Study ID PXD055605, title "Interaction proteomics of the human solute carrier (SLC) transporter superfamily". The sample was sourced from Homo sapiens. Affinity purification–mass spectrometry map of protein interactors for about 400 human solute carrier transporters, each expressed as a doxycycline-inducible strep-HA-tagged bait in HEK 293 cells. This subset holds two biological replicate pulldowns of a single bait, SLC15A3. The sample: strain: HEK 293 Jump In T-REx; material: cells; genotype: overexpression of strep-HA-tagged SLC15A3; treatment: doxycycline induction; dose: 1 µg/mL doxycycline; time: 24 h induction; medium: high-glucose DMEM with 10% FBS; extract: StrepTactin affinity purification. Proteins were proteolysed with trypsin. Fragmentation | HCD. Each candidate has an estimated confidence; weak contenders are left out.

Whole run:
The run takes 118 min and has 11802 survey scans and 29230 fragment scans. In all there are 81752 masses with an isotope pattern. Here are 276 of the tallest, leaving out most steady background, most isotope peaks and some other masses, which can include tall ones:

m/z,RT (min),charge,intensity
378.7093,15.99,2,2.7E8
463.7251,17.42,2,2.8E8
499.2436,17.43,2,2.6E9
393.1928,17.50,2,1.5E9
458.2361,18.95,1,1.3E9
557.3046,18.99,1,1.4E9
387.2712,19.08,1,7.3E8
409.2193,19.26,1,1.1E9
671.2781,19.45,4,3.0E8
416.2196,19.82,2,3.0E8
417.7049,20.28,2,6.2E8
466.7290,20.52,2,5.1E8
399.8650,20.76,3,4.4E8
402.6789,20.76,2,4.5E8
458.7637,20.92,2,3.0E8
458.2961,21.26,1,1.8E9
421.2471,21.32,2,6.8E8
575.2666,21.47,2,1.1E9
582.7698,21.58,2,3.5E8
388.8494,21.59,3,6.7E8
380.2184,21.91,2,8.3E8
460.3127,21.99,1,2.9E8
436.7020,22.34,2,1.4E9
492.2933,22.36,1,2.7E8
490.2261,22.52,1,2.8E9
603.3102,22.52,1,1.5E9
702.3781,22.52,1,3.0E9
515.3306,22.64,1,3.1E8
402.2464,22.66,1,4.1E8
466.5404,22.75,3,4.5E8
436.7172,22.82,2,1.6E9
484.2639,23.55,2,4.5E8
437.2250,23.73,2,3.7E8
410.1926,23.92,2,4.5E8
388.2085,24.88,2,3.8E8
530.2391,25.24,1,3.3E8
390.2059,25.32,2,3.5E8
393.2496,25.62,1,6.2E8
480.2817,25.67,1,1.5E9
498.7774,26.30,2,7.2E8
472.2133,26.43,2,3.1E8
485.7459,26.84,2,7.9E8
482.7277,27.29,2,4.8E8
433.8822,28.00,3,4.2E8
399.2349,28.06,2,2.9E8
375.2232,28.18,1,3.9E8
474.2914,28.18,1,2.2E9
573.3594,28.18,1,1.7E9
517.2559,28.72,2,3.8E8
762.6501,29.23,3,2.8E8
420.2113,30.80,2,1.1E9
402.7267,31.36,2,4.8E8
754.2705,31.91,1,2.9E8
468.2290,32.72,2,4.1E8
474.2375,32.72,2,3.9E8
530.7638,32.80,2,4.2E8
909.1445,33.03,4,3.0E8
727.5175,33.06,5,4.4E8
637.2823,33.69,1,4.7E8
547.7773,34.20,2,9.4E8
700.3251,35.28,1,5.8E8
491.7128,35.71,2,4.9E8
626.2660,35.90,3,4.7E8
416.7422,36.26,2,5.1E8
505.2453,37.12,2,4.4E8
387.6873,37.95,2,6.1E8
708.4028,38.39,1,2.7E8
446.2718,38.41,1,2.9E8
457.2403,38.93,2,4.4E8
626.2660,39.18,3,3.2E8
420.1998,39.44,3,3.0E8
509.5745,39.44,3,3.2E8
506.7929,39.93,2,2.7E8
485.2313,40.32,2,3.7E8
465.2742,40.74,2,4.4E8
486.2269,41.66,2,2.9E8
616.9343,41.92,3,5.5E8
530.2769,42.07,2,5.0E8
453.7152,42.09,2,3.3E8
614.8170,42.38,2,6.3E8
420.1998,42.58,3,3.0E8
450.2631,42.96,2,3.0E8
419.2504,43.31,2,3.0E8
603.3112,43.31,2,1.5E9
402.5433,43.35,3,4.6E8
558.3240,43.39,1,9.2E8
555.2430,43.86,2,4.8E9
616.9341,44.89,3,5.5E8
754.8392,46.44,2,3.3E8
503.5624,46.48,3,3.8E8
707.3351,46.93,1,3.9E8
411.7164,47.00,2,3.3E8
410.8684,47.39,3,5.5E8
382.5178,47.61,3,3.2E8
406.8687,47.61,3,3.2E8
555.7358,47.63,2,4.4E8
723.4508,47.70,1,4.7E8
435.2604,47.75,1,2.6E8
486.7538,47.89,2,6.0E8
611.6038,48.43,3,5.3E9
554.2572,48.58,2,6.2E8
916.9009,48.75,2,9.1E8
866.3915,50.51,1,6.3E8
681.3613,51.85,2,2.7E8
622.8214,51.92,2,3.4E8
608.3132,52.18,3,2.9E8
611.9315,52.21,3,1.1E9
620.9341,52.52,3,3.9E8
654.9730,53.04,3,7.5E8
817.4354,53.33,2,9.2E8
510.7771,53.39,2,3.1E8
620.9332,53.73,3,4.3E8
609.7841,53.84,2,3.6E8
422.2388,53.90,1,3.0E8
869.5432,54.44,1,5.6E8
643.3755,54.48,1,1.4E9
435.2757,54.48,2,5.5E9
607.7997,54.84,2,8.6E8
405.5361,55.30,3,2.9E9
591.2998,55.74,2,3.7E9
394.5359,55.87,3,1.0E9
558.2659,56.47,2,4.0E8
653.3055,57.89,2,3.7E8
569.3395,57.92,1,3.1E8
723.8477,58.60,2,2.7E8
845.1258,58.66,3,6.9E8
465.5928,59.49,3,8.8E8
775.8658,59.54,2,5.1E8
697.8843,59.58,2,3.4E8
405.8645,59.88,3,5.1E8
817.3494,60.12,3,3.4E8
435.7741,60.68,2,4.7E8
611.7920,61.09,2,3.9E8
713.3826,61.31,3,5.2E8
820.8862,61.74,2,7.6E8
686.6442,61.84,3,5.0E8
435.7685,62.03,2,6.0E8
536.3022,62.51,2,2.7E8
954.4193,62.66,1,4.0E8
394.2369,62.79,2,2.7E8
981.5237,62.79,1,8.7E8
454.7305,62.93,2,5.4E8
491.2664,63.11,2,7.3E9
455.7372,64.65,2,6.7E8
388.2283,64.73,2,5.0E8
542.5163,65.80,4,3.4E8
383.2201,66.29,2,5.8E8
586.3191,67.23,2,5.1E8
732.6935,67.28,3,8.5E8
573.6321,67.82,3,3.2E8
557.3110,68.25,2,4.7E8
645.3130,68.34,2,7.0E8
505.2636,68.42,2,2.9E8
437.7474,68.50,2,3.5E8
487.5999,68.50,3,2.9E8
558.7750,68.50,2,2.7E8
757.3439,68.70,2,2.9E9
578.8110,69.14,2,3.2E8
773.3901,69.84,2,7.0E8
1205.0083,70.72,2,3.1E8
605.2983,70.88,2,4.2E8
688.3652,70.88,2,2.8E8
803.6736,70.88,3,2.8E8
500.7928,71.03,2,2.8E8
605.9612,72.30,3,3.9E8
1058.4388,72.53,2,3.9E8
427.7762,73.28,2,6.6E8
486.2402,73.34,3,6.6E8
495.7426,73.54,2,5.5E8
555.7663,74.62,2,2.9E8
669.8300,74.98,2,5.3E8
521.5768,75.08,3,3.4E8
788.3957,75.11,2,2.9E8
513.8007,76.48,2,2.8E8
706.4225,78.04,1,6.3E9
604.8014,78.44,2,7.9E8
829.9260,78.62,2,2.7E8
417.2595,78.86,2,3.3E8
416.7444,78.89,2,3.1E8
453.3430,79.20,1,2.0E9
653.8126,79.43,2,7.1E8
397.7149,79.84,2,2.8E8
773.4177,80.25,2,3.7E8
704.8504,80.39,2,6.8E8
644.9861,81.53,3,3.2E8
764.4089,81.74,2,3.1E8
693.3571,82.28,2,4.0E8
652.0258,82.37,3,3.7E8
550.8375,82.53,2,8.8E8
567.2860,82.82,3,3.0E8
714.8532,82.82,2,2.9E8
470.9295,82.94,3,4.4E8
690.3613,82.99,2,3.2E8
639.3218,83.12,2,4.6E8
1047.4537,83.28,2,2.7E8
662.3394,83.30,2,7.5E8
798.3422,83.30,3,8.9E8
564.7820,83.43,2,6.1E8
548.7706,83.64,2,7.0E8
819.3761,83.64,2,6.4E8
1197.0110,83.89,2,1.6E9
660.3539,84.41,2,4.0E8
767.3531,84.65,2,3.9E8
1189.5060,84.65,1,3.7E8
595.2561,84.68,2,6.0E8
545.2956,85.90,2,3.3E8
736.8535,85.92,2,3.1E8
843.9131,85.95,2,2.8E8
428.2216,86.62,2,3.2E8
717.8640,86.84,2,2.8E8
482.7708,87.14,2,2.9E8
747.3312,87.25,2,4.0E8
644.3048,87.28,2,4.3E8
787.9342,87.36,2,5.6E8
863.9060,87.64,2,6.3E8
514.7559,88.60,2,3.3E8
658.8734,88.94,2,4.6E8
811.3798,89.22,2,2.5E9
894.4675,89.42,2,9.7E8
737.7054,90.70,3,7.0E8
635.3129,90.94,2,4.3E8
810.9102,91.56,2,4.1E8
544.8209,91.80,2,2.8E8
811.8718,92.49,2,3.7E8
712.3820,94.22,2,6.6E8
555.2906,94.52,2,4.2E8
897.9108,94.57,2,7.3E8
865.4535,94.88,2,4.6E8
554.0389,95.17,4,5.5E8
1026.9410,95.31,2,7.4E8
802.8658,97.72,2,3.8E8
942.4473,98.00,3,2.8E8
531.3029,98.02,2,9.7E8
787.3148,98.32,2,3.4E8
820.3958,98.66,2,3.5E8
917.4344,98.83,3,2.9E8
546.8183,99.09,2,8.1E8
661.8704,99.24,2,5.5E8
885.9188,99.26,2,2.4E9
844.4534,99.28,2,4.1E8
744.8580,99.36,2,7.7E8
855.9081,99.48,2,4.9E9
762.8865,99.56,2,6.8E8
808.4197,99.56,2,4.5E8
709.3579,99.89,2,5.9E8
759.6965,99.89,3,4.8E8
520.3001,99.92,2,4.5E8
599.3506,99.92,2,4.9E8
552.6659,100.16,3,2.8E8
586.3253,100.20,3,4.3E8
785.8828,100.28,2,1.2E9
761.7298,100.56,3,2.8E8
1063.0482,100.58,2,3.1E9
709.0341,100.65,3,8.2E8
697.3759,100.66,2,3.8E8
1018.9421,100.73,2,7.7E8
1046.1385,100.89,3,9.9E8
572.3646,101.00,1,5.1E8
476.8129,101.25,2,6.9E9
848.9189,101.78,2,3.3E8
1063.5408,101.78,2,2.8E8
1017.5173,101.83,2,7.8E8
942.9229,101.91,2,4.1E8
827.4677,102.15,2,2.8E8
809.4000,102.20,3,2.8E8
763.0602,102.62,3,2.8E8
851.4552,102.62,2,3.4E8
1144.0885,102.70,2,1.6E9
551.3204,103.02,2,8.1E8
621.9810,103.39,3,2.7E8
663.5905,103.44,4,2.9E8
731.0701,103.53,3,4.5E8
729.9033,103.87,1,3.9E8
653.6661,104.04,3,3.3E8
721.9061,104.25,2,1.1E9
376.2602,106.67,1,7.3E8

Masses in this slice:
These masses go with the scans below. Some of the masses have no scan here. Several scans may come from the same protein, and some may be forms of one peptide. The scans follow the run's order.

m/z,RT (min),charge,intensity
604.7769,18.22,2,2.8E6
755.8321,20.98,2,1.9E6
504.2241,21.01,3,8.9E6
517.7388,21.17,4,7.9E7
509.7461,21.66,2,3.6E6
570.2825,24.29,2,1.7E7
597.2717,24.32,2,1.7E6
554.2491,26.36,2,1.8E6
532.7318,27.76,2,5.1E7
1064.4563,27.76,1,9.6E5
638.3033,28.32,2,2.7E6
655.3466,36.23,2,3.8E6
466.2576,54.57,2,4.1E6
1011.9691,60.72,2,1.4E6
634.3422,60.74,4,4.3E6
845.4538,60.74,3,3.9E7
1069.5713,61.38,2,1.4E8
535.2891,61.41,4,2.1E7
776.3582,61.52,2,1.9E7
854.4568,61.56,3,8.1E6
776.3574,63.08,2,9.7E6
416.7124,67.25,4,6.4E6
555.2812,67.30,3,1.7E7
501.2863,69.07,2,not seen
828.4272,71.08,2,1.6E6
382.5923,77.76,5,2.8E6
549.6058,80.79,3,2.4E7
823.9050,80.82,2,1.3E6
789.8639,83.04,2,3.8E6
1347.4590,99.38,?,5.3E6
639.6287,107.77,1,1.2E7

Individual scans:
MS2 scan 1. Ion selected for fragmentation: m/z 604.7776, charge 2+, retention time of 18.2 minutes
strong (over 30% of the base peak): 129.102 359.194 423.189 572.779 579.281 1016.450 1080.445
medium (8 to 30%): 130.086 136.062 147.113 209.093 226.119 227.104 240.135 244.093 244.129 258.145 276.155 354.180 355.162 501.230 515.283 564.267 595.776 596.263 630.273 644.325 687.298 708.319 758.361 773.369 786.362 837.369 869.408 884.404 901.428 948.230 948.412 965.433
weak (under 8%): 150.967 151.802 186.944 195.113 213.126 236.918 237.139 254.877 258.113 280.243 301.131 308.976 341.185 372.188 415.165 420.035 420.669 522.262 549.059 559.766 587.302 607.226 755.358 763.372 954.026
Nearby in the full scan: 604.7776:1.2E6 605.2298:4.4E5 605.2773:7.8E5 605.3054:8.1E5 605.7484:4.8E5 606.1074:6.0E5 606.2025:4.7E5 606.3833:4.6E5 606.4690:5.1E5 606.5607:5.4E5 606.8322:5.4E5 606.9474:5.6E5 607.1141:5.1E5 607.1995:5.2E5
Candidate: KDQEEGVM(+15.99)EK (0.99)
Protein: Metal cation symporter ZIP14 (SLC39A14, Q15043)
Identified fragments: 572.78 = precursor-CH4SO++, 129.10 = y1-H2O+, 1016.45 = y9-CH4SO+, 359.19 = y3-CH4SO+, 1080.45 = y9+, 423.19 = y3+, 579.28 = y5+, 258.15 = y2-H2O+, 244.13 = b2+, 786.36 = b7+, 147.11 = y1+, 596.26 = precursor-NH3++, 226.12 = b2-H2O+, 276.16 = y2+, 644.33 = y6-CH4SO+, 837.37 = y7+, 515.28 = y5-CH4SO+, 130.09 = y1-NH3+, 901.43 = y8-CH4SO+, 708.32 = y6+, 965.43 = y8+, 687.30 = b6+, 630.27 = b5+, 355.16 = b3-NH3+, 501.23 = b4+, 595.78 = precursor-H2O++, 354.18 = b3-H2O+, 773.37 = y7-CH4SO+, 244.09 = int(DQ), 227.10 = b2-NH3+, 372.19 = b3+, 522.26 = y4+

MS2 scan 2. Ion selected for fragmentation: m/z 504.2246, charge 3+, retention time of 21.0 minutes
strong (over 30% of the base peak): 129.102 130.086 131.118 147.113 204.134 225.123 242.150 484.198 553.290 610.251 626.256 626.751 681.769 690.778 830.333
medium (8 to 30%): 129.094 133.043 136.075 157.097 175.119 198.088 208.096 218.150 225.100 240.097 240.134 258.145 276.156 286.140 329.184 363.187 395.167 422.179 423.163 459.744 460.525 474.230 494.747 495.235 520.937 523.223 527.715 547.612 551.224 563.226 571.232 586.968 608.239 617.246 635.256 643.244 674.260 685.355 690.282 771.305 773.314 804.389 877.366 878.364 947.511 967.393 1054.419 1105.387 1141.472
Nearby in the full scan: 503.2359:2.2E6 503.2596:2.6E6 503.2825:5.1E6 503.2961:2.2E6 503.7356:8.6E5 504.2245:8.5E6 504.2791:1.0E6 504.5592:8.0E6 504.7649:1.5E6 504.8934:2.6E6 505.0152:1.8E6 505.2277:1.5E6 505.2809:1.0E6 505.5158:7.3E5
Candidate: LQQSSHGYSC(+57.02)SEK (0.99)
Protein: Integral membrane protein GPR180 (GPR180, Q86V85)
Identified fragments: 830.33 = y7+, 626.75 = y11-NH3++, 129.10 = y1-H2O+, 690.78 = y12-NH3++, 147.11 = y1+, 484.20 = y8++, 626.26 = y11-H2O++, 130.09 = y1-NH3+, 242.15 = b2+, 225.12 = b2-NH3+, 610.25 = y5+, 967.39 = y8+, 690.28 = y12-H2O++, 571.23 = y10++, 523.22 = y4+, 527.72 = y9++, 363.19 = y3+, 773.31 = y6+, 258.15 = y2-H2O+, 1054.42 = y9+, 136.08 = Y immonium, 276.16 = y2+, 225.10 = int(SH), 674.26 = b12-NH3++, 635.26 = y11++, 133.04 = C(cam) immonium

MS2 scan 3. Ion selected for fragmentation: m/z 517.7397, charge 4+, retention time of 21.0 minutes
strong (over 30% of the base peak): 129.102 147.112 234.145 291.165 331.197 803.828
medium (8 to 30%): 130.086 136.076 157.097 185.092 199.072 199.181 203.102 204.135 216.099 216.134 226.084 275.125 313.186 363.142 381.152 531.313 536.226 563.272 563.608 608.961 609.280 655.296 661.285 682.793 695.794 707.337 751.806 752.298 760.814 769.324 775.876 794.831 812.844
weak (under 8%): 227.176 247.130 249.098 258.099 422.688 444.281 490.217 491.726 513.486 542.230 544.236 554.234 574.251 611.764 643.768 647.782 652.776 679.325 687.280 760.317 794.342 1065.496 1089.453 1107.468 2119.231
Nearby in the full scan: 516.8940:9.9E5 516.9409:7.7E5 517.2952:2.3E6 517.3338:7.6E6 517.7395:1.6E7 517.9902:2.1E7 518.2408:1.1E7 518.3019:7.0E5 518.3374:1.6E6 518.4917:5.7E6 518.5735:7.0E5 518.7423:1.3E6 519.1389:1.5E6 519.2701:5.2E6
Candidate: unidentified

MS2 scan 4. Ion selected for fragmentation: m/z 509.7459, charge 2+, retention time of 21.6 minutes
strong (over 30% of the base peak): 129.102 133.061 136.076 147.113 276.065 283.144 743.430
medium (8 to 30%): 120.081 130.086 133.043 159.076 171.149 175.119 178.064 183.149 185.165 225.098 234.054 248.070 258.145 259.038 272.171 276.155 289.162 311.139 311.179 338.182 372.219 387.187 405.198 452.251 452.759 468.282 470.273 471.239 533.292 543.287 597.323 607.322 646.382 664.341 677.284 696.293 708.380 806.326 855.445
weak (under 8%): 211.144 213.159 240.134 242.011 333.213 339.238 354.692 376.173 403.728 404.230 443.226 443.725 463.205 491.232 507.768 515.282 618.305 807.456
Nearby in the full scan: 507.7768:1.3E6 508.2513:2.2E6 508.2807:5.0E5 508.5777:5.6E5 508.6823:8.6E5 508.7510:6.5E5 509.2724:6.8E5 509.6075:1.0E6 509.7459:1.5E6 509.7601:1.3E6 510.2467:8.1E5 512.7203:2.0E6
Candidate: DC(+57.02)PIKEEK (0.99)
Protein: Tyrosine-protein phosphatase non-receptor type 1 (PTPN1, P18031)
Identified fragments: 743.43 = y6+, 129.10 = y1-H2O+, 276.07 = b2+, 147.11 = y1+, 372.22 = y6++, 533.29 = y4+, 248.07 = a2+, 130.09 = y1-NH3+, 468.28 = int(PIKE), 387.19 = y3-H2O+, 258.15 = y2-H2O+, 405.20 = y3+, 597.32 = int(PIKEE), 646.38 = y5+, 276.16 = y2+, 133.04 = C(cam) immonium, 339.24 = int(PIK), 443.73 = y7-NH3++, 443.23 = y7-H2O++, 515.28 = y4-H2O+
Probable co-eluting peptide: YFTHHSVK, 2+, precursor 509.76. Ions: 311.14 = b2+, 333.21 = y3+, 470.27 = y4+, 708.38 = y6+, 855.45 = y7+

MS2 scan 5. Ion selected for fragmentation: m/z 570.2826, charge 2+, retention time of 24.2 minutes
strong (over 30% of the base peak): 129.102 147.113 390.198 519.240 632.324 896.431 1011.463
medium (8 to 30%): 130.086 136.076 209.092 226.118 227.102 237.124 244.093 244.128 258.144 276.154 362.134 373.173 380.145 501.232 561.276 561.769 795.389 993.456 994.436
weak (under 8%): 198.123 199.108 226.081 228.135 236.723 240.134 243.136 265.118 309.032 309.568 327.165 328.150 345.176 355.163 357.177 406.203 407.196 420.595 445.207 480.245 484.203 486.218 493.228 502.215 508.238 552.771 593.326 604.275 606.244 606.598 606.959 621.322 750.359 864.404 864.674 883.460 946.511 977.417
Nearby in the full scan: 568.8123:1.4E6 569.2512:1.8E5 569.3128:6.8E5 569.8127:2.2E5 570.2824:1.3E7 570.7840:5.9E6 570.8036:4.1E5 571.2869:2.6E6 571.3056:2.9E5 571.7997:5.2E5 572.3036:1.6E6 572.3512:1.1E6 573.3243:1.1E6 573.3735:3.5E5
Candidate: KDTYIENEK (0.99)
Protein: Dolichyl-diphosphooligosaccharide--protein glycosyltransferase subunit 1 (RPN1, P04843)
Identified fragments: 129.10 = y1-H2O+, 1011.46 = y8+, 896.43 = y7+, 390.20 = y3+, 519.24 = y4+, 632.32 = y5+, 147.11 = y1+, 244.13 = b2+, 795.39 = y6+, 362.13 = int(DTY-H2O), 130.09 = y1-NH3+, 226.12 = b2-H2O+, 258.14 = y2-H2O+, 373.17 = y3-NH3+, 561.77 = precursor-NH3++, 501.23 = y4-H2O+, 227.10 = b2-NH3+, 561.28 = precursor-H2O++, 276.15 = y2+, 136.08 = Y immonium, 244.09 = int(EN), 380.15 = int(DTY), 993.46 = b8+, 237.12 = int(TY-CO), 994.44 = y8-NH3+, 621.32 = b5+, 265.12 = int(TY), 493.23 = int(DTYI), 593.33 = a5+, 357.18 = int(IEN), 750.36 = b6+, 345.18 = b3+, 502.22 = y4-NH3+, 226.08 = int(EN-H2O), 508.24 = b4+, 486.22 = int(IENE), 243.14 = int(IE), 327.17 = b3-H2O+, 864.40 = b7+, 480.25 = a4+, 328.15 = b3-NH3+

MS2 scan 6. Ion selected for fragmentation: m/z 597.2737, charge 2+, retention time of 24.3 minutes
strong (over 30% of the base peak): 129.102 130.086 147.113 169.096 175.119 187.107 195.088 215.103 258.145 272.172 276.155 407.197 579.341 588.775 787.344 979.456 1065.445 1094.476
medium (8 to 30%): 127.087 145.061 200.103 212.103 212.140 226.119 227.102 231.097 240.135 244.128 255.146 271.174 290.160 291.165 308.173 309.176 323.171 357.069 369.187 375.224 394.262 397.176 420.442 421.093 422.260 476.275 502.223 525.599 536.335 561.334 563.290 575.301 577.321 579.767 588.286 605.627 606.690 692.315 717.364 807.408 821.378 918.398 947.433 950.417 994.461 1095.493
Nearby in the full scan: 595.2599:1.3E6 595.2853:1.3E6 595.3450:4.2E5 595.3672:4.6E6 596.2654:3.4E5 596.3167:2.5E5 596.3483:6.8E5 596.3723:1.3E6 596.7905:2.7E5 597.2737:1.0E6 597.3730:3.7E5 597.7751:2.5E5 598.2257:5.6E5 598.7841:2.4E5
Against scan 1, this peptide measures about 15.01 Da lighter. Recurring here: that scan's b2+, y1+ and y2+. Shifted by that mass: that scan's y8+ to 950.42, y9+ to 1065.45.
Candidate: KDQ(+0.98)EEGVMEK (0.99)
Protein: Metal cation symporter ZIP14 (SLC39A14, Q15043)
Identified fragments: 129.10 = y1-H2O+, 1065.45 = y9+, 258.15 = y2-H2O+, 147.11 = y1+, 130.09 = y1-NH3+, 276.16 = y2+, 787.34 = b7+, 407.20 = y3+, 950.42 = y8+, 563.29 = y5+, 226.12 = b2-H2O+, 918.40 = b8+, 244.13 = b2+, 821.38 = y7+, 227.10 = b2-NH3+, 502.22 = b4+, 692.32 = y6+

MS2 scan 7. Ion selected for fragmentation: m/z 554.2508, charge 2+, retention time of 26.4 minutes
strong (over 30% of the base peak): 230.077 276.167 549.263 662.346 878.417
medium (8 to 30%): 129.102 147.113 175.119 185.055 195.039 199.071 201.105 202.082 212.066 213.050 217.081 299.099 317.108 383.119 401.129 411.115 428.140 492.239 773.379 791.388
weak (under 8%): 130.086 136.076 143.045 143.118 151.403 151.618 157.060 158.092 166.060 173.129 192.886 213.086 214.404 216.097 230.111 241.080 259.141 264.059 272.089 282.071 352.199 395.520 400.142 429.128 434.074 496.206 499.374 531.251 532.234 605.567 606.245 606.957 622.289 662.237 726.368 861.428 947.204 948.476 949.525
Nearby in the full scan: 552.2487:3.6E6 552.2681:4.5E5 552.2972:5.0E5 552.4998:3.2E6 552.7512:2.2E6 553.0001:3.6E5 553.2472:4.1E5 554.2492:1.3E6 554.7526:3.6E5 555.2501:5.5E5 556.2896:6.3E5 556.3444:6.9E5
Candidate: DNSELGSETR (0.99)
Protein: YY1-associated protein 1 (YY1AP1, Q9H869)
Identified fragments: 549.26 = y5+, 662.35 = y6+, 230.08 = b2+, 878.42 = y8+, 276.17 = y2+, 791.39 = y7+, 299.10 = b3-H2O+, 175.12 = y1+, 213.05 = b2-NH3+, 202.08 = a2+, 212.07 = b2-H2O+, 317.11 = b3+, 428.14 = b4-H2O+, 217.08 = int(SE), 492.24 = y4+, 199.07 = int(SE-H2O), 773.38 = y7-H2O+, 531.25 = y5-H2O+, 259.14 = y2-NH3+, 429.13 = b4-NH3+, 158.09 = y1-NH3+, 532.23 = y5-NH3+

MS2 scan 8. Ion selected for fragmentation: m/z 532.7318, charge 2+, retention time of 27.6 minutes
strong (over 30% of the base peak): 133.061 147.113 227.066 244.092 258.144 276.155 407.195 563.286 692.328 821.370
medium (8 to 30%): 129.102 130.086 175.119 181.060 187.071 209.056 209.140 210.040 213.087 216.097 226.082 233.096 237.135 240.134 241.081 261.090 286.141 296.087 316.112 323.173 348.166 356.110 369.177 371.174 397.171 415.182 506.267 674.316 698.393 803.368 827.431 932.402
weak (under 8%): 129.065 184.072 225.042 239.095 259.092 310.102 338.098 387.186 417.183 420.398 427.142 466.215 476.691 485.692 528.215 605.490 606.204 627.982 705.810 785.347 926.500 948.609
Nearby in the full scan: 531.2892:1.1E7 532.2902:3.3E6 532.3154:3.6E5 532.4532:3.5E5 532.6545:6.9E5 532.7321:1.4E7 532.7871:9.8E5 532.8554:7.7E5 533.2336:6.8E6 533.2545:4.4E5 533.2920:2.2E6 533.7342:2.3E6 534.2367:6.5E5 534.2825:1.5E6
Relative to scan 6, this peptide measures about 129.08 Da lighter. The peaks in common include that scan's y1+, y2+, y3+, y5+, y6+ and y7+.
Candidate: DQEEGVMEK (0.99)
Protein: Metal cation symporter ZIP14 (SLC39A14, Q15043)
Identified fragments: 407.20 = y3+, 244.09 = b2+, 821.37 = y7+, 563.29 = y5+, 276.16 = y2+, 692.33 = y6+, 227.07 = b2-NH3+, 147.11 = y1+, 258.14 = y2-H2O+, 129.10 = y1-H2O+, 226.08 = b2-H2O+, 241.08 = int(EE-H2O), 261.09 = int(ME), 130.09 = y1-NH3+, 674.32 = y6-H2O+, 415.18 = int(EEGV), 286.14 = int(EGV), 316.11 = int(EEG), 187.07 = int(EG), 356.11 = b3-NH3+, 506.27 = y4+, 216.10 = a2+, 932.40 = y8-NH3+, 233.10 = int(ME-CO), 417.18 = int(EGVM), 466.22 = y8-H2O++, 259.09 = int(EE)

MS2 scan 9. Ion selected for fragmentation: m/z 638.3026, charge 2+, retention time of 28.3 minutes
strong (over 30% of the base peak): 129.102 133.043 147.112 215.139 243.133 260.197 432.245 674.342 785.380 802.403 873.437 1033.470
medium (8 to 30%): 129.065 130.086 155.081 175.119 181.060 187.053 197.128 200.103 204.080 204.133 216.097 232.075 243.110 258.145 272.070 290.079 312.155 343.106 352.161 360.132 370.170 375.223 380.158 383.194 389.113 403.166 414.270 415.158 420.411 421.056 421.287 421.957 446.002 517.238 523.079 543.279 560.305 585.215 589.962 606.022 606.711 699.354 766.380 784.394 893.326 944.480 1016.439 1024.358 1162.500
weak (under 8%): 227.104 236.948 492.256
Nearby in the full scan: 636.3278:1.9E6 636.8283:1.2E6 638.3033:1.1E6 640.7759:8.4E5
Candidate: LEC(+57.02)AQNQGDIK (0.99)
Protein: Coiled-coil-helix-coiled-coil-helix domain-containing protein 2 (CHCHD2, Q9Y6H1) (or a close relative)
Identified fragments: 215.14 = a2+, 1033.47 = y9+, 674.34 = y6+, 260.20 = y2+, 873.44 = y8+, 243.13 = b2+, 147.11 = y1+, 133.04 = C(cam) immonium, 129.10 = y1-H2O+, 785.38 = y7-NH3+, 802.40 = y7+, 432.25 = y4+, 204.08 = int(C(+57.02)A-CO), 232.08 = int(C(+57.02)A), 130.09 = y1-NH3+, 243.11 = int(QN), 560.31 = y5+, 403.17 = b3+, 360.13 = int(C(+57.02)AQ), 517.24 = y9++, 1016.44 = y9-NH3+, 272.07 = int(EC(+57.02)-H2O), 784.39 = y7-H2O+, 415.16 = int(NQGD), 1162.50 = y10+, 290.08 = int(EC(+57.02)), 543.28 = y5-NH3+, 200.10 = int(AQ), 375.22 = y3+

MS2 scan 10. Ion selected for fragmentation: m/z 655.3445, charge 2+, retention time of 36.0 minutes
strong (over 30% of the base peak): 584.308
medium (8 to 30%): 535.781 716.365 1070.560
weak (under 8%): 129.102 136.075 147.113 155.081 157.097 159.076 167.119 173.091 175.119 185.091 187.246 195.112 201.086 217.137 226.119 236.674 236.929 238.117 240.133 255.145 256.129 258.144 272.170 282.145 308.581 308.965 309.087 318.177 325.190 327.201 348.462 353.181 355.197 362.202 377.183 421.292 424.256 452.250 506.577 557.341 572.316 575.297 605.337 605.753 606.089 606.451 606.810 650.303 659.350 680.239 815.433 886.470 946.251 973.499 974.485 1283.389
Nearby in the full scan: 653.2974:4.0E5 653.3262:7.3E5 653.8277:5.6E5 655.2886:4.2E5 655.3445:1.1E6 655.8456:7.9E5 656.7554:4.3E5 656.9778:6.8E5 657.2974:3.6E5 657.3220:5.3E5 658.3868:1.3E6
Candidate: AAPPSAVGSSAAAPR (0.99)
Protein: Coiled-coil-helix-coiled-coil-helix domain-containing protein 2 (CHCHD2, Q9Y6H1) (or a close relative)
Identified fragments: 584.31 = y13++, 1070.56 = y12+, 716.37 = y8+, 535.78 = y12++, 973.50 = y11+, 815.43 = y9+, 886.47 = y10+, 353.18 = int(APPS), 256.13 = int(PSA), 452.25 = int(PPSAV), 129.10 = int(VG-CO), 659.35 = y7+, 272.17 = y2+, 355.20 = int(PSAV), 282.15 = int(PPS), 175.12 = y1+, 572.32 = y6+, 255.15 = y2-NH3+, 240.13 = b3+, 575.30 = y13-H2O++, 185.09 = int(PS), 238.12 = int(PSA-H2O), 157.10 = int(VG), 195.11 = int(PP), 159.08 = int(SA), 258.14 = int(SAV), 167.12 = int(PP-CO)

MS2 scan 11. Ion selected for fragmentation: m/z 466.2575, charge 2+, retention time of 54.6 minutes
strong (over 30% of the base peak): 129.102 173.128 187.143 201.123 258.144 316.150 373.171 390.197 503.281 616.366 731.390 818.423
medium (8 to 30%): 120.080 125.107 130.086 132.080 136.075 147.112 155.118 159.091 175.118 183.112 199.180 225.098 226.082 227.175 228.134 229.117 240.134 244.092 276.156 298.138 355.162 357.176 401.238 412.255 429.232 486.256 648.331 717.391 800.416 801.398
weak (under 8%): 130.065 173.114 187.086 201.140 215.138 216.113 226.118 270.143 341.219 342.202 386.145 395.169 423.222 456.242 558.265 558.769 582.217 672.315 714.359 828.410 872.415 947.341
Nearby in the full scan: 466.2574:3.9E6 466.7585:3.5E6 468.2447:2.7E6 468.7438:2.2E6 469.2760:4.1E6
Candidate: LSDILNEK (0.99)
Protein: Fanconi anemia group I protein (FANCI, Q9NVI1)
Identified fragments: 818.42 = y7+, 390.20 = y3+, 503.28 = y4+, 731.39 = y6+, 173.13 = a2+, 201.12 = b2+, 616.37 = y5+, 316.15 = b3+, 373.17 = y3-NH3+, 258.14 = y2-H2O+, 129.10 = y1-H2O+, 147.11 = y1+, 199.18 = int(IL-CO), 276.16 = y2+, 298.14 = b3-H2O+, 229.12 = int(DI), 228.13 = int(LN), 130.09 = y1-NH3+, 429.23 = b4+, 357.18 = int(LNE), 227.18 = int(IL), 244.09 = int(NE), 486.26 = y4-NH3+, 183.11 = b2-H2O+, 800.42 = y7-H2O+, 226.08 = int(NE-H2O), 801.40 = y7-NH3+, 401.24 = a4+, 342.20 = int(DIL), 456.24 = int(DILN), 714.36 = y6-NH3+, 341.22 = int(ILN)

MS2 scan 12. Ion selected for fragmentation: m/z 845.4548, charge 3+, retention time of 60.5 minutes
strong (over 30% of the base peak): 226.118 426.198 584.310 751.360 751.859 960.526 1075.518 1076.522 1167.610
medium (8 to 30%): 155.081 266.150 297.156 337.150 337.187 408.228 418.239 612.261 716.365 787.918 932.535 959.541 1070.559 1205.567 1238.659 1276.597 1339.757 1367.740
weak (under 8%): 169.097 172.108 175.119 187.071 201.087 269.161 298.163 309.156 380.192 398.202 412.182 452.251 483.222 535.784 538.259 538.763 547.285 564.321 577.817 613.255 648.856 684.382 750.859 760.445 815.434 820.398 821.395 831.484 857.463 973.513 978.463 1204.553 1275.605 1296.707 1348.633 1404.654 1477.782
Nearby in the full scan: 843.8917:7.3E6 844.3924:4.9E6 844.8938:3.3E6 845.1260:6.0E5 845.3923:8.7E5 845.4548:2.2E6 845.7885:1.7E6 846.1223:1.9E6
Against scan 10, the neutral mass is about 1224.67 Da heavier. Shared peaks include scan 10's y1+, y8+, y9+, y11+, y12+, y12++ and y13++.
Candidate: AAPRPAPVAQ(+0.98)PPAAAPPSAVGSSAAAPR (0.99)
Protein: Coiled-coil-helix-coiled-coil-helix domain-containing protein 2 (CHCHD2, Q9Y6H1) (or a close relative)
Identified fragments: 584.31 = y13++, 1167.61 = y13+, 960.53 = b10+, 1367.74 = b15+, 787.92 = y18++, 1070.56 = y12+, 337.19 = int(PPAA), 266.15 = int(PAP), 932.54 = a10+, 716.37 = y8+, 1238.66 = y14+, 648.86 = b14++, 172.11 = y3++, 684.38 = b15++, 175.12 = y1+, 815.43 = y9+, 535.78 = y12++, 831.48 = b9+, 973.51 = y11+, 1477.78 = y17+, 564.32 = b6+, 760.45 = b8+, 452.25 = int(PPSAV), 1296.71 = b14+, 577.82 = b12++

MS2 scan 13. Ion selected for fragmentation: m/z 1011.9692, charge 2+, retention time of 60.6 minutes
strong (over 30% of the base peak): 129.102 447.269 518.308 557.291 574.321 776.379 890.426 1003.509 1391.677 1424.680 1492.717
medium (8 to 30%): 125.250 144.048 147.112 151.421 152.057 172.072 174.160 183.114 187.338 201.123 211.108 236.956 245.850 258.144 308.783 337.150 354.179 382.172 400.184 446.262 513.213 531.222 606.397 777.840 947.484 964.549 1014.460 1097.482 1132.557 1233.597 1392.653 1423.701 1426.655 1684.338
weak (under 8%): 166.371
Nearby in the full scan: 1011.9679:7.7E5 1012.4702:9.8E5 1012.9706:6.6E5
Candidate: EVGNMTGTTEINSDQGLEK (0.99)
Protein: YY1-associated protein 1 (YY1AP1, Q9H869)
Identified fragments: 1391.68 = y13+, 890.43 = y8+, 1003.51 = y9+, 776.38 = y7+, 129.10 = y1-H2O+, 1492.72 = y14+, 557.29 = y5-NH3+, 574.32 = y5+, 1132.56 = y10+, 382.17 = b4-H2O+, 172.07 = int(GN), 1233.60 = y11+, 513.21 = b5-H2O+, 446.26 = y4+, 258.14 = a3+, 201.12 = a2+, 211.11 = b2-H2O+, 400.18 = b4+, 531.22 = b5+, 147.11 = y1+

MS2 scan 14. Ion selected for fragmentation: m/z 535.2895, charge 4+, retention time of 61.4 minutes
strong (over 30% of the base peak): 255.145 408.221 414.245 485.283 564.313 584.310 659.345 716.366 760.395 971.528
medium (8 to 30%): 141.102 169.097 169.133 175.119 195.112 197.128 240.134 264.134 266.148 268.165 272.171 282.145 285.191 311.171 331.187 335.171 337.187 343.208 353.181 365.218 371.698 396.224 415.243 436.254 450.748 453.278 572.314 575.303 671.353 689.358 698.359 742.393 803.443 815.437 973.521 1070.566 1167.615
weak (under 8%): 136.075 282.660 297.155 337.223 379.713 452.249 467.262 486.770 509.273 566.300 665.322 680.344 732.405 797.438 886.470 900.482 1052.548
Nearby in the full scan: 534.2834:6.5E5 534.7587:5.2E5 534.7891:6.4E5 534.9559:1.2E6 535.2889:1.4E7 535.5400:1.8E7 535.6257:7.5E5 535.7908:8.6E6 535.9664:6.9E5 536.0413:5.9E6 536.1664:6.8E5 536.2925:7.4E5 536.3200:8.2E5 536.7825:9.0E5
Against scan 10, the neutral mass is about 828.45 Da heavier. Recurring here: that scan's y2+, y6+, y7+, y8+, y9+, y10+, y12+ and y13++.
Candidate: PAPVAQPPAAAPPSAVGSSAAAPR (0.99)
Protein: Coiled-coil-helix-coiled-coil-helix domain-containing protein 2 (CHCHD2, Q9Y6H1) (or a close relative)
Identified fragments: 716.37 = y8+, 564.31 = b6+, 414.25 = y4+, 971.53 = b11+, 485.28 = y5+, 408.22 = y9++, 659.35 = y7+, 584.31 = y13++, 255.15 = y2-NH3+, 436.25 = b5+, 572.31 = y6+, 264.13 = int(PPS-H2O), 365.22 = b4+, 396.22 = int(PVAQ), 272.17 = y2+, 337.19 = int(PPAA), 343.21 = y3+, 266.15 = b3+, 169.10 = b2+, 282.15 = int(PPS), 268.17 = int(APV), 353.18 = int(APPS), 575.30 = y13-H2O++, 1167.62 = y13+, 240.13 = int(PAA), 815.44 = y9+, 698.36 = y8-H2O+, 197.13 = int(PV), 175.12 = y1+, 169.13 = int(PV-CO), 141.10 = a2+, 311.17 = int(PAAA), 1070.57 = y12+, 195.11 = int(PP), 509.27 = int(PPSAVG), 337.22 = a4+, 297.16 = int(AQP), 886.47 = y10+, 1052.55 = y12-H2O+, 452.25 = int(PPSAV)

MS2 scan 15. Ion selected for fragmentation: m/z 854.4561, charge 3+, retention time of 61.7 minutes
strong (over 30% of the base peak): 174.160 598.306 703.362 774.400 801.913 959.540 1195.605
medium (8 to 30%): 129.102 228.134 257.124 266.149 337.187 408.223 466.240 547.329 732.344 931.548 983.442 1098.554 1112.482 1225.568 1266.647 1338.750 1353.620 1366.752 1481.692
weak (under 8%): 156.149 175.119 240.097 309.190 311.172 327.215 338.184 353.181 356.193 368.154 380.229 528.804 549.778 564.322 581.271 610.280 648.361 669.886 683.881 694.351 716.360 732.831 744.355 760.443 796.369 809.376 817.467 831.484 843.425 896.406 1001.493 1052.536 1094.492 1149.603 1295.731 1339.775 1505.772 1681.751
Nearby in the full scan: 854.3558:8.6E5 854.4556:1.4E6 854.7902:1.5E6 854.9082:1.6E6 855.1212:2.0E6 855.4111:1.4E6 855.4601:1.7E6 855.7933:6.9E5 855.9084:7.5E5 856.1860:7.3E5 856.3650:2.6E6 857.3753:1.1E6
Candidate: AAPRPAPVAQPPAAAPPSAVGS(+27.99)SAAAPR (0.20) or AAPRPAPVAQPPAAAPPSAVGSS(+27.99)AAAPR (0.20)
Protein: Coiled-coil-helix-coiled-coil-helix domain-containing protein 2 (CHCHD2, Q9Y6H1) (or a close relative), if the peptide is right
Identified fragments for the first candidate: 598.31 = y13++, 959.54 = b10+, 1195.61 = y13+, 801.91 = y18++, 337.19 = int(PPAA), 1366.75 = b15+, 408.22 = int(PPAAA), 931.55 = a10+, 1098.55 = y12+, 266.15 = int(PAP), 1266.65 = y14+, 228.13 = int(AVG), 831.48 = b9+, 549.78 = y12++, 1505.77 = y17+, 1001.49 = y11+, 175.12 = y1+, 311.17 = int(PAAA), 843.43 = y9+, 648.36 = b14++, 683.88 = b15++, 760.44 = b8+, 564.32 = b6+, 353.18 = int(APPS), 744.36 = y8+, 1295.73 = b14+, 528.80 = b11++

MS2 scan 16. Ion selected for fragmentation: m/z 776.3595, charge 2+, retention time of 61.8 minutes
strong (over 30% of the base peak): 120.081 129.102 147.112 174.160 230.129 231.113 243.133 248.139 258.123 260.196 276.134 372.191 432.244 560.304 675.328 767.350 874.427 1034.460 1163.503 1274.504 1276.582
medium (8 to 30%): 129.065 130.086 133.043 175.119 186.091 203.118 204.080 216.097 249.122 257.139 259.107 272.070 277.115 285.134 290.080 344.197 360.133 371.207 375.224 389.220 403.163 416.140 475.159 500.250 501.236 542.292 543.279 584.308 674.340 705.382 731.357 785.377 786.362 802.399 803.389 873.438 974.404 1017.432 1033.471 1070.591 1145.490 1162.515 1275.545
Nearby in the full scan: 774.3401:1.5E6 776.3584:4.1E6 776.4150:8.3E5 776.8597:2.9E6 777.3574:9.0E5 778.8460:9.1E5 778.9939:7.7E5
Against scan 9, the neutral mass is about 276.11 Da heavier. Recurring here: that scan's y1+, y2+, y3+, y4+ and y5+.
Candidate: QFLEC(+57.02)AQN(+0.98)QGDIK (0.95)
Protein: Coiled-coil-helix-coiled-coil-helix domain-containing protein 2 (CHCHD2, Q9Y6H1) (or a close relative)
Identified fragments: 129.10 = y1-H2O+, 248.14 = a2+, 260.20 = y2+, 1034.46 = y9+, 147.11 = y1+, 1276.58 = y11+, 1163.50 = y10+, 874.43 = y8+, 276.13 = b2+, 258.12 = b2-H2O+, 372.19 = b3-NH3+, 675.33 = y6+, 432.24 = y4+, 120.08 = F immonium, 560.30 = y5+, 767.35 = precursor-H2O++, 243.13 = int(LE), 1274.50 = b11-H2O+, 389.22 = b3+, 543.28 = y5-NH3+, 500.25 = b4-H2O+, 786.36 = y7-NH3+, 1017.43 = y9-NH3+, 803.39 = y7+, 130.09 = y1-NH3+, 360.13 = int(C(+57.02)AQ), 1145.49 = y10-H2O+, 501.24 = b4-NH3+, 785.38 = y7-H2O+, 475.16 = int(C(+57.02)AQN(+0.98)), 371.21 = b3-H2O+, 259.11 = b2-NH3+, 974.40 = b8-H2O+, 403.16 = int(LEC(+57.02)), 542.29 = y5-H2O+, 272.07 = int(EC(+57.02)-H2O), 416.14 = int(N(+0.98)QGD), 375.22 = y3+, 133.04 = C(cam) immonium, 290.08 = int(EC(+57.02))

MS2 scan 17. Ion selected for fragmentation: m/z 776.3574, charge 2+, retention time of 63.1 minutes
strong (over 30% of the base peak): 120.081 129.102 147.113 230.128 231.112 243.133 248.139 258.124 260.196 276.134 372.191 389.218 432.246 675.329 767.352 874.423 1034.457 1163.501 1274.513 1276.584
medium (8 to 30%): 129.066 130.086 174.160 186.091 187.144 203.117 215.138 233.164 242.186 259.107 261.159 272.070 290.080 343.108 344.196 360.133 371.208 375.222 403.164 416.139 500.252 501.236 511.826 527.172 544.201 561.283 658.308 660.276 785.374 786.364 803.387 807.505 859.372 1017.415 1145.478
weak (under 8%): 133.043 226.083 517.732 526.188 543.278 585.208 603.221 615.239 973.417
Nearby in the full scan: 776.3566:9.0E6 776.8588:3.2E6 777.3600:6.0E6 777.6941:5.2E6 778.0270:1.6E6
Same precursor as scan 16. A modification may sit on another residue here, which would move the fragments between the two sites. Shared peaks include that scan's y3+, y4+, y6+, y7+, y8+, y9+, y10+ and y11+.
Candidate: QFLEC(+57.02)AQNQ(+0.98)GDIK (0.98)
Protein: Coiled-coil-helix-coiled-coil-helix domain-containing protein 2 (CHCHD2, Q9Y6H1) (or a close relative)
Identified fragments: 248.14 = a2+, 260.20 = y2+, 1034.46 = y9+, 1163.50 = y10+, 874.42 = y8+, 372.19 = b3-NH3+, 276.13 = b2+, 147.11 = y1+, 767.35 = precursor-H2O++, 258.12 = b2-H2O+, 675.33 = y6+, 1276.58 = y11+, 432.25 = y4+, 1274.51 = b11-H2O+, 129.10 = y1-H2O+, 389.22 = b3+, 243.13 = int(LE), 120.08 = F immonium, 786.36 = y7-NH3+, 500.25 = b4-H2O+, 233.16 = int(FL-CO), 561.28 = y5+, 501.24 = b4-NH3+, 803.39 = y7+, 130.09 = y1-NH3+, 259.11 = b2-NH3+, 371.21 = b3-H2O+, 416.14 = int(NQ(+0.98)GD), 360.13 = int(C(+57.02)AQ), 1145.48 = y10-H2O+, 215.14 = int(LE-CO), 261.16 = int(FL), 272.07 = int(EC(+57.02)-H2O), 859.37 = b7-H2O+, 403.16 = int(LEC(+57.02)), 658.31 = y6-NH3+, 242.19 = y2-H2O+, 660.28 = b5-H2O+, 290.08 = int(EC(+57.02)), 785.37 = y7-H2O+, 375.22 = y3+, 973.42 = b8-H2O+, 133.04 = C(cam) immonium, 517.73 = y9++, 543.28 = y5-H2O+

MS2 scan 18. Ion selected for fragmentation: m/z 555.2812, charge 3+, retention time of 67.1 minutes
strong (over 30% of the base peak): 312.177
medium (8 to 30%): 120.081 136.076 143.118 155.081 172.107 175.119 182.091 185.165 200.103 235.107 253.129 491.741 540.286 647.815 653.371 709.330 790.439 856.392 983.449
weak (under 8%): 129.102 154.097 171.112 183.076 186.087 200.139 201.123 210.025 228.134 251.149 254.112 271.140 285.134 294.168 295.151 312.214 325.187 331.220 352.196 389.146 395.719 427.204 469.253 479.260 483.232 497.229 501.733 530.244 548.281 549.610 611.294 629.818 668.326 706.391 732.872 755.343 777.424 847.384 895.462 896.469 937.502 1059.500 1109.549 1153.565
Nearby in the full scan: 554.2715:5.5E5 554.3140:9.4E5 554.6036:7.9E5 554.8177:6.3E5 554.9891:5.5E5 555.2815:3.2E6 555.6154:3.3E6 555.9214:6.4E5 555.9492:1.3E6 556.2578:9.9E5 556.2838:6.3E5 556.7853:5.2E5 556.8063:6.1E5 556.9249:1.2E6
Candidate: QAAVGQGDFHLLDHR (0.99)
Protein: Protein SCO2 homolog, mitochondrial (SCO2, O43819)
Identified fragments: 312.18 = y2+, 175.12 = y1+, 653.37 = y5+, 143.12 = int(AV-CO), 647.82 = y11++, 120.08 = F immonium, 182.09 = b2-H2O+, 540.29 = y4+, 709.33 = b8-H2O+, 172.11 = a2+, 200.10 = b2+, 253.13 = b3-H2O+, 856.39 = b9-H2O+, 285.13 = int(FH), 1109.55 = y9+, 271.14 = b3+, 427.20 = y3+, 732.87 = y13++, 479.26 = int(HLLD), 497.23 = b10-H2O++, 186.09 = int(GQ), 294.17 = y2-H2O+, 295.15 = y2-NH3+, 171.11 = int(AV), 183.08 = b2-NH3+, 352.20 = b4-H2O+, 549.61 = precursor-NH3+++, 228.13 = int(AVG), 469.25 = y7++, 251.15 = int(HL), 937.50 = y7+, 395.72 = y6++, 254.11 = b3-NH3+

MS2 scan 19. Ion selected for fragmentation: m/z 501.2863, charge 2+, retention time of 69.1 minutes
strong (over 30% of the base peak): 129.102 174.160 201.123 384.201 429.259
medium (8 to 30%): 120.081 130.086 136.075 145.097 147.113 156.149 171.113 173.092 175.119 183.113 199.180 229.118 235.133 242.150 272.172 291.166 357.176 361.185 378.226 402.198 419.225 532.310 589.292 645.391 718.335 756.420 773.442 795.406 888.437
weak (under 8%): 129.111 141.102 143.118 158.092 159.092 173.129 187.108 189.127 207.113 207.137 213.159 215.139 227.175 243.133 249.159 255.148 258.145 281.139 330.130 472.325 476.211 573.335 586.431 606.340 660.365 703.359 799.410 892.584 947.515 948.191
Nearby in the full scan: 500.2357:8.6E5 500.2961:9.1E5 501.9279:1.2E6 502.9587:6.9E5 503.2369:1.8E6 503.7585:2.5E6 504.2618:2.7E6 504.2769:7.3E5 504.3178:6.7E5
Candidate: DLQLLQGSK (0.99)
Protein: Fanconi anemia group I protein (FANCI, Q9NVI1)
Identified fragments: 129.10 = y1-H2O+, 201.12 = a2+, 645.39 = y6+, 229.12 = b2+, 291.17 = y3+, 756.42 = y7-NH3+, 532.31 = y5+, 147.11 = y1+, 402.20 = y4-NH3+, 130.09 = y1-NH3+, 419.23 = y4+, 357.18 = b3+, 378.23 = y7-H2O++, 258.15 = y5-NH3++

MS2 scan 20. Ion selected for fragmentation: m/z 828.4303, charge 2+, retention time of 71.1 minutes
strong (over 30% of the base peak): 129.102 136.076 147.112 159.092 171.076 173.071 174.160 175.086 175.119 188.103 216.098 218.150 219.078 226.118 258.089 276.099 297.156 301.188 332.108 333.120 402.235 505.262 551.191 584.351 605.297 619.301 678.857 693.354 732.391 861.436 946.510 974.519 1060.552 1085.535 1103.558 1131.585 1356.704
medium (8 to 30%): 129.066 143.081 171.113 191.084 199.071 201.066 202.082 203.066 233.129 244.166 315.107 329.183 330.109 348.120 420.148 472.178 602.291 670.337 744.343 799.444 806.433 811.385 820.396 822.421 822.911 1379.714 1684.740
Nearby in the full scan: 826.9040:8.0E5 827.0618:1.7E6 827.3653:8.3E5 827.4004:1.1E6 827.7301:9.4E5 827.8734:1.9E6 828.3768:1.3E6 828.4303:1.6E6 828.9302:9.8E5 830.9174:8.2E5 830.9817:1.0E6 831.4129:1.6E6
Candidate: VAEPQANFNTPQALR (0.99)
Protein: YY1-associated protein 1 (YY1AP1, Q9H869)
Identified fragments: 1131.59 = y10+, 1060.55 = y9+, 1356.70 = y12+, 584.35 = y5+, 678.86 = y12++, 175.12 = y1+, 946.51 = y8+, 799.44 = y7+, 171.11 = b2+, 670.34 = y12-NH3++

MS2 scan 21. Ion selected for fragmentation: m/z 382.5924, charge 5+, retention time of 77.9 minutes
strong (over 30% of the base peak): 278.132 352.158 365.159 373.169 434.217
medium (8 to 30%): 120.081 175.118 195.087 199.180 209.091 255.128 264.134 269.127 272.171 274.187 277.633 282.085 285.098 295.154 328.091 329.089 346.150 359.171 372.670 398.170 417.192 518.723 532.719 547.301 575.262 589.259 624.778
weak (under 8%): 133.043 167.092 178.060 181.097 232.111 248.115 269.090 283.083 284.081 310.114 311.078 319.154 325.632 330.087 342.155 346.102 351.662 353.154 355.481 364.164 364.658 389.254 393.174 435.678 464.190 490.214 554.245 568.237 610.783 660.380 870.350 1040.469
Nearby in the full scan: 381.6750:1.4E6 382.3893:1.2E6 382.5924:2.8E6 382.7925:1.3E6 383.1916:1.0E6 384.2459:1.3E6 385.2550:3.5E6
Candidate: IGHFEFHGDHALLC(+57.02)VR isolated at M+1 (0.90)
Protein: Integral membrane protein GPR180 (GPR180, Q86V85)
Identified fragments: 434.22 = y3+, 547.30 = y4+, 175.12 = y1+, 589.26 = b10++, 274.19 = y2+, 120.08 = F immonium, 417.19 = y3-NH3+, 624.78 = b11++, 393.17 = b10+++, 660.38 = y5+, 1040.47 = b9+, 133.04 = C(cam) immonium

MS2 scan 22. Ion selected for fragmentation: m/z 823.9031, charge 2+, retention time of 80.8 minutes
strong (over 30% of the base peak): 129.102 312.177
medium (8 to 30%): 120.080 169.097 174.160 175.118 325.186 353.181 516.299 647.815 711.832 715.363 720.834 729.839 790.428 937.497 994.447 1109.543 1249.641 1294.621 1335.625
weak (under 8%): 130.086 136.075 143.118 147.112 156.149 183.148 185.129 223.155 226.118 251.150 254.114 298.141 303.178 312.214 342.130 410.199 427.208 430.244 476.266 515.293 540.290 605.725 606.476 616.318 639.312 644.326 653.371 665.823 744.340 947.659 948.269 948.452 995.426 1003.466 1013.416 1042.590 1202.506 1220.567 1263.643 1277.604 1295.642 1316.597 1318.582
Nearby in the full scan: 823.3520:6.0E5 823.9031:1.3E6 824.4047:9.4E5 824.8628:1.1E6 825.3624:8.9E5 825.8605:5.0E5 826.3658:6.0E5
Against scan 18, this peptide measures about 17.03 Da lighter. Recurring here: that scan's y1+, y2+, y3+, y4+, y5+, y7+, y9+ and y11++. Moved by the same mass: that scan's b3+ to 254.11.
Candidate: (-17.03)-QAAVGQGDFHLLDHR (0.99)
Protein: Protein SCO2 homolog, mitochondrial (SCO2, O43819)
Identified fragments: 312.18 = y2+, 175.12 = y1+, 325.19 = a4+, 1335.63 = b13+, 1294.62 = y11+, 1109.54 = y9+, 353.18 = b4+, 790.43 = y6+, 937.50 = y7+, 647.82 = y11++, 120.08 = F immonium, 427.21 = y3+, 653.37 = y5+, 410.20 = b5+, 1277.60 = y11-NH3+, 226.12 = a3+, 251.15 = int(HL), 223.16 = int(HL-CO), 540.29 = y4+, 1220.57 = y10-NH3+, 254.11 = b3+

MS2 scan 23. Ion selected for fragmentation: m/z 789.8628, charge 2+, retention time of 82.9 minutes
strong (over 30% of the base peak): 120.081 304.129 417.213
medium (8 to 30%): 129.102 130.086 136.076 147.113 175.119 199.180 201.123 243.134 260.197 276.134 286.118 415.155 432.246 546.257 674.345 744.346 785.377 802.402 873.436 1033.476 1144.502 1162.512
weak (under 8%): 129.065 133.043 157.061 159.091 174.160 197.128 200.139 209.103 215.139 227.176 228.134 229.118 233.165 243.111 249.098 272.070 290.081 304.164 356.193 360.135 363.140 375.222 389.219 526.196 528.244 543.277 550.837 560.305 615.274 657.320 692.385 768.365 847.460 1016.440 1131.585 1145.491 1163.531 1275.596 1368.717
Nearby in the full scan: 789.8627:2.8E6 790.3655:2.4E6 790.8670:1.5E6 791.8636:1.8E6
Compared with scan 16, the neutral mass is about 27.01 Da heavier. Recurring here: scan 16's y1+, y2+, y3+, y4+ and y5+.
Candidate: (+27.99)-QFLEC(+57.02)AQNQGDIK (0.90)
Protein: Coiled-coil-helix-coiled-coil-helix domain-containing protein 2 (CHCHD2, Q9Y6H1) (or a close relative)
Identified fragments: 304.13 = b2+, 120.08 = F immonium, 417.21 = b3+, 1162.51 = y10+, 1033.48 = y9+, 147.11 = y1+, 260.20 = y2+, 873.44 = y8+, 276.13 = a2+, 674.35 = y6+, 129.10 = y1-H2O+, 201.12 = int(DI-CO), 432.25 = y4+, 286.12 = b2-H2O+, 546.26 = b4+, 243.13 = int(LE), 130.09 = y1-NH3+, 802.40 = y7+, 415.16 = int(NQGD), 785.38 = y7-NH3+, 1144.50 = y10-H2O+, 528.24 = b4-H2O+, 133.04 = C(cam) immonium, 543.28 = y5-NH3+, 389.22 = a3+, 560.31 = y5+, 360.14 = int(C(+57.02)AQ), 657.32 = y6-NH3+, 1145.49 = y10-NH3+, 229.12 = int(DI), 1016.44 = y9-NH3+, 375.22 = y3+, 1275.60 = y11+, 157.06 = b1+, 272.07 = int(EC(+57.02)-H2O), 215.14 = int(LE-CO), 290.08 = int(EC(+57.02)), 129.07 = a1+

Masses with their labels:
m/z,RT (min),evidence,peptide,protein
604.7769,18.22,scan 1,KDQEEGVM(+15.99)EK,SLC39A14
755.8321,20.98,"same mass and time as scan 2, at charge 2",LQQSSHGYSC(+57.02)SEK,GPR180
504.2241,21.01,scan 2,LQQSSHGYSC(+57.02)SEK,GPR180
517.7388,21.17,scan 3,unlabelled,-
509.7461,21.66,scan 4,DC(+57.02)PIKEEK,PTPN1
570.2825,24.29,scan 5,KDTYIENEK,RPN1
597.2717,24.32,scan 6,KDQ(+0.98)EEGVMEK,SLC39A14
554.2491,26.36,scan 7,DNSELGSETR,YY1AP1
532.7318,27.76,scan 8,DQEEGVMEK,SLC39A14
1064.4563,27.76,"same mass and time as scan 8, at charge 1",DQEEGVMEK,SLC39A14
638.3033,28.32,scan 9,LEC(+57.02)AQNQGDIK,CHCHD2 (or a close relative)
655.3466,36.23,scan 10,AAPPSAVGSSAAAPR,CHCHD2 (or a close relative)
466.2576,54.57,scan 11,LSDILNEK,FANCI
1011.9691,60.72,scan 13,EVGNMTGTTEINSDQGLEK,YY1AP1
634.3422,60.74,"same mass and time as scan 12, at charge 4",AAPRPAPVAQ(+0.98)PPAAAPPSAVGSSAAAPR,CHCHD2 (or a close relative)
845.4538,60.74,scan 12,AAPRPAPVAQ(+0.98)PPAAAPPSAVGSSAAAPR,CHCHD2 (or a close relative)
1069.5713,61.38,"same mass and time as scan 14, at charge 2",PAPVAQPPAAAPPSAVGSSAAAPR,CHCHD2 (or a close relative)
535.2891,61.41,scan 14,PAPVAQPPAAAPPSAVGSSAAAPR,CHCHD2 (or a close relative)
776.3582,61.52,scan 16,QFLEC(+57.02)AQN(+0.98)QGDIK,CHCHD2 (or a close relative)
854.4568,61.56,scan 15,AAPRPAPVAQPPAAAPPSAVGS(+27.99)SAAAPR (only a guess),"CHCHD2 (or a close relative), if the peptide is right"
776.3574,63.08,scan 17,QFLEC(+57.02)AQNQ(+0.98)GDIK,CHCHD2 (or a close relative)
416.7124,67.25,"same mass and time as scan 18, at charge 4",QAAVGQGDFHLLDHR,SCO2
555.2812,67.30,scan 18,QAAVGQGDFHLLDHR,SCO2
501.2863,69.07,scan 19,DLQLLQGSK,FANCI
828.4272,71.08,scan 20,VAEPQANFNTPQALR,YY1AP1
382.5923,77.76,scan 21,IGHFEFHGDHALLC(+57.02)VR isolated at M+1,GPR180
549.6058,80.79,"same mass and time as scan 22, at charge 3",(-17.03)-QAAVGQGDFHLLDHR,SCO2
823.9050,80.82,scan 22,(-17.03)-QAAVGQGDFHLLDHR,SCO2
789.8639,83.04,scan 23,(+27.99)-QFLEC(+57.02)AQNQGDIK,CHCHD2 (or a close relative)
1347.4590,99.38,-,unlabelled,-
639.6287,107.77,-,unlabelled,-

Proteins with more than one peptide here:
- Scans 1, 6 and 8: 2 peptides of Metal cation symporter ZIP14 (SLC39A14, Q15043). These scans cover residues 267-276 of its 492 residues.
- Scans 2 and 21: 2 peptides of Integral membrane protein GPR180 (GPR180, Q86V85). These scans cover residues 42-57 and 82-94 of its 440 residues.
- Scans 7, 13 and 20: 3 peptides of YY1-associated protein 1 (YY1AP1, Q9H869). These scans cover residues 94-108 and 397-425 of its 796 residues.
- Scans 9, 10, 12, 14, 16, 17 and 23: 5 peptides of Coiled-coil-helix-coiled-coil-helix domain-containing protein 2 (CHCHD2, Q9Y6H1). These scans cover residues 24-51 and 120-132 of its 151 residues. Each could also come from a close relative. Scan 15 may belong here too.
- Scans 11 and 19: 2 peptides of Fanconi anemia group I protein (FANCI, Q9NVI1). These scans cover residues 340-348 and 781-788 of its 1328 residues.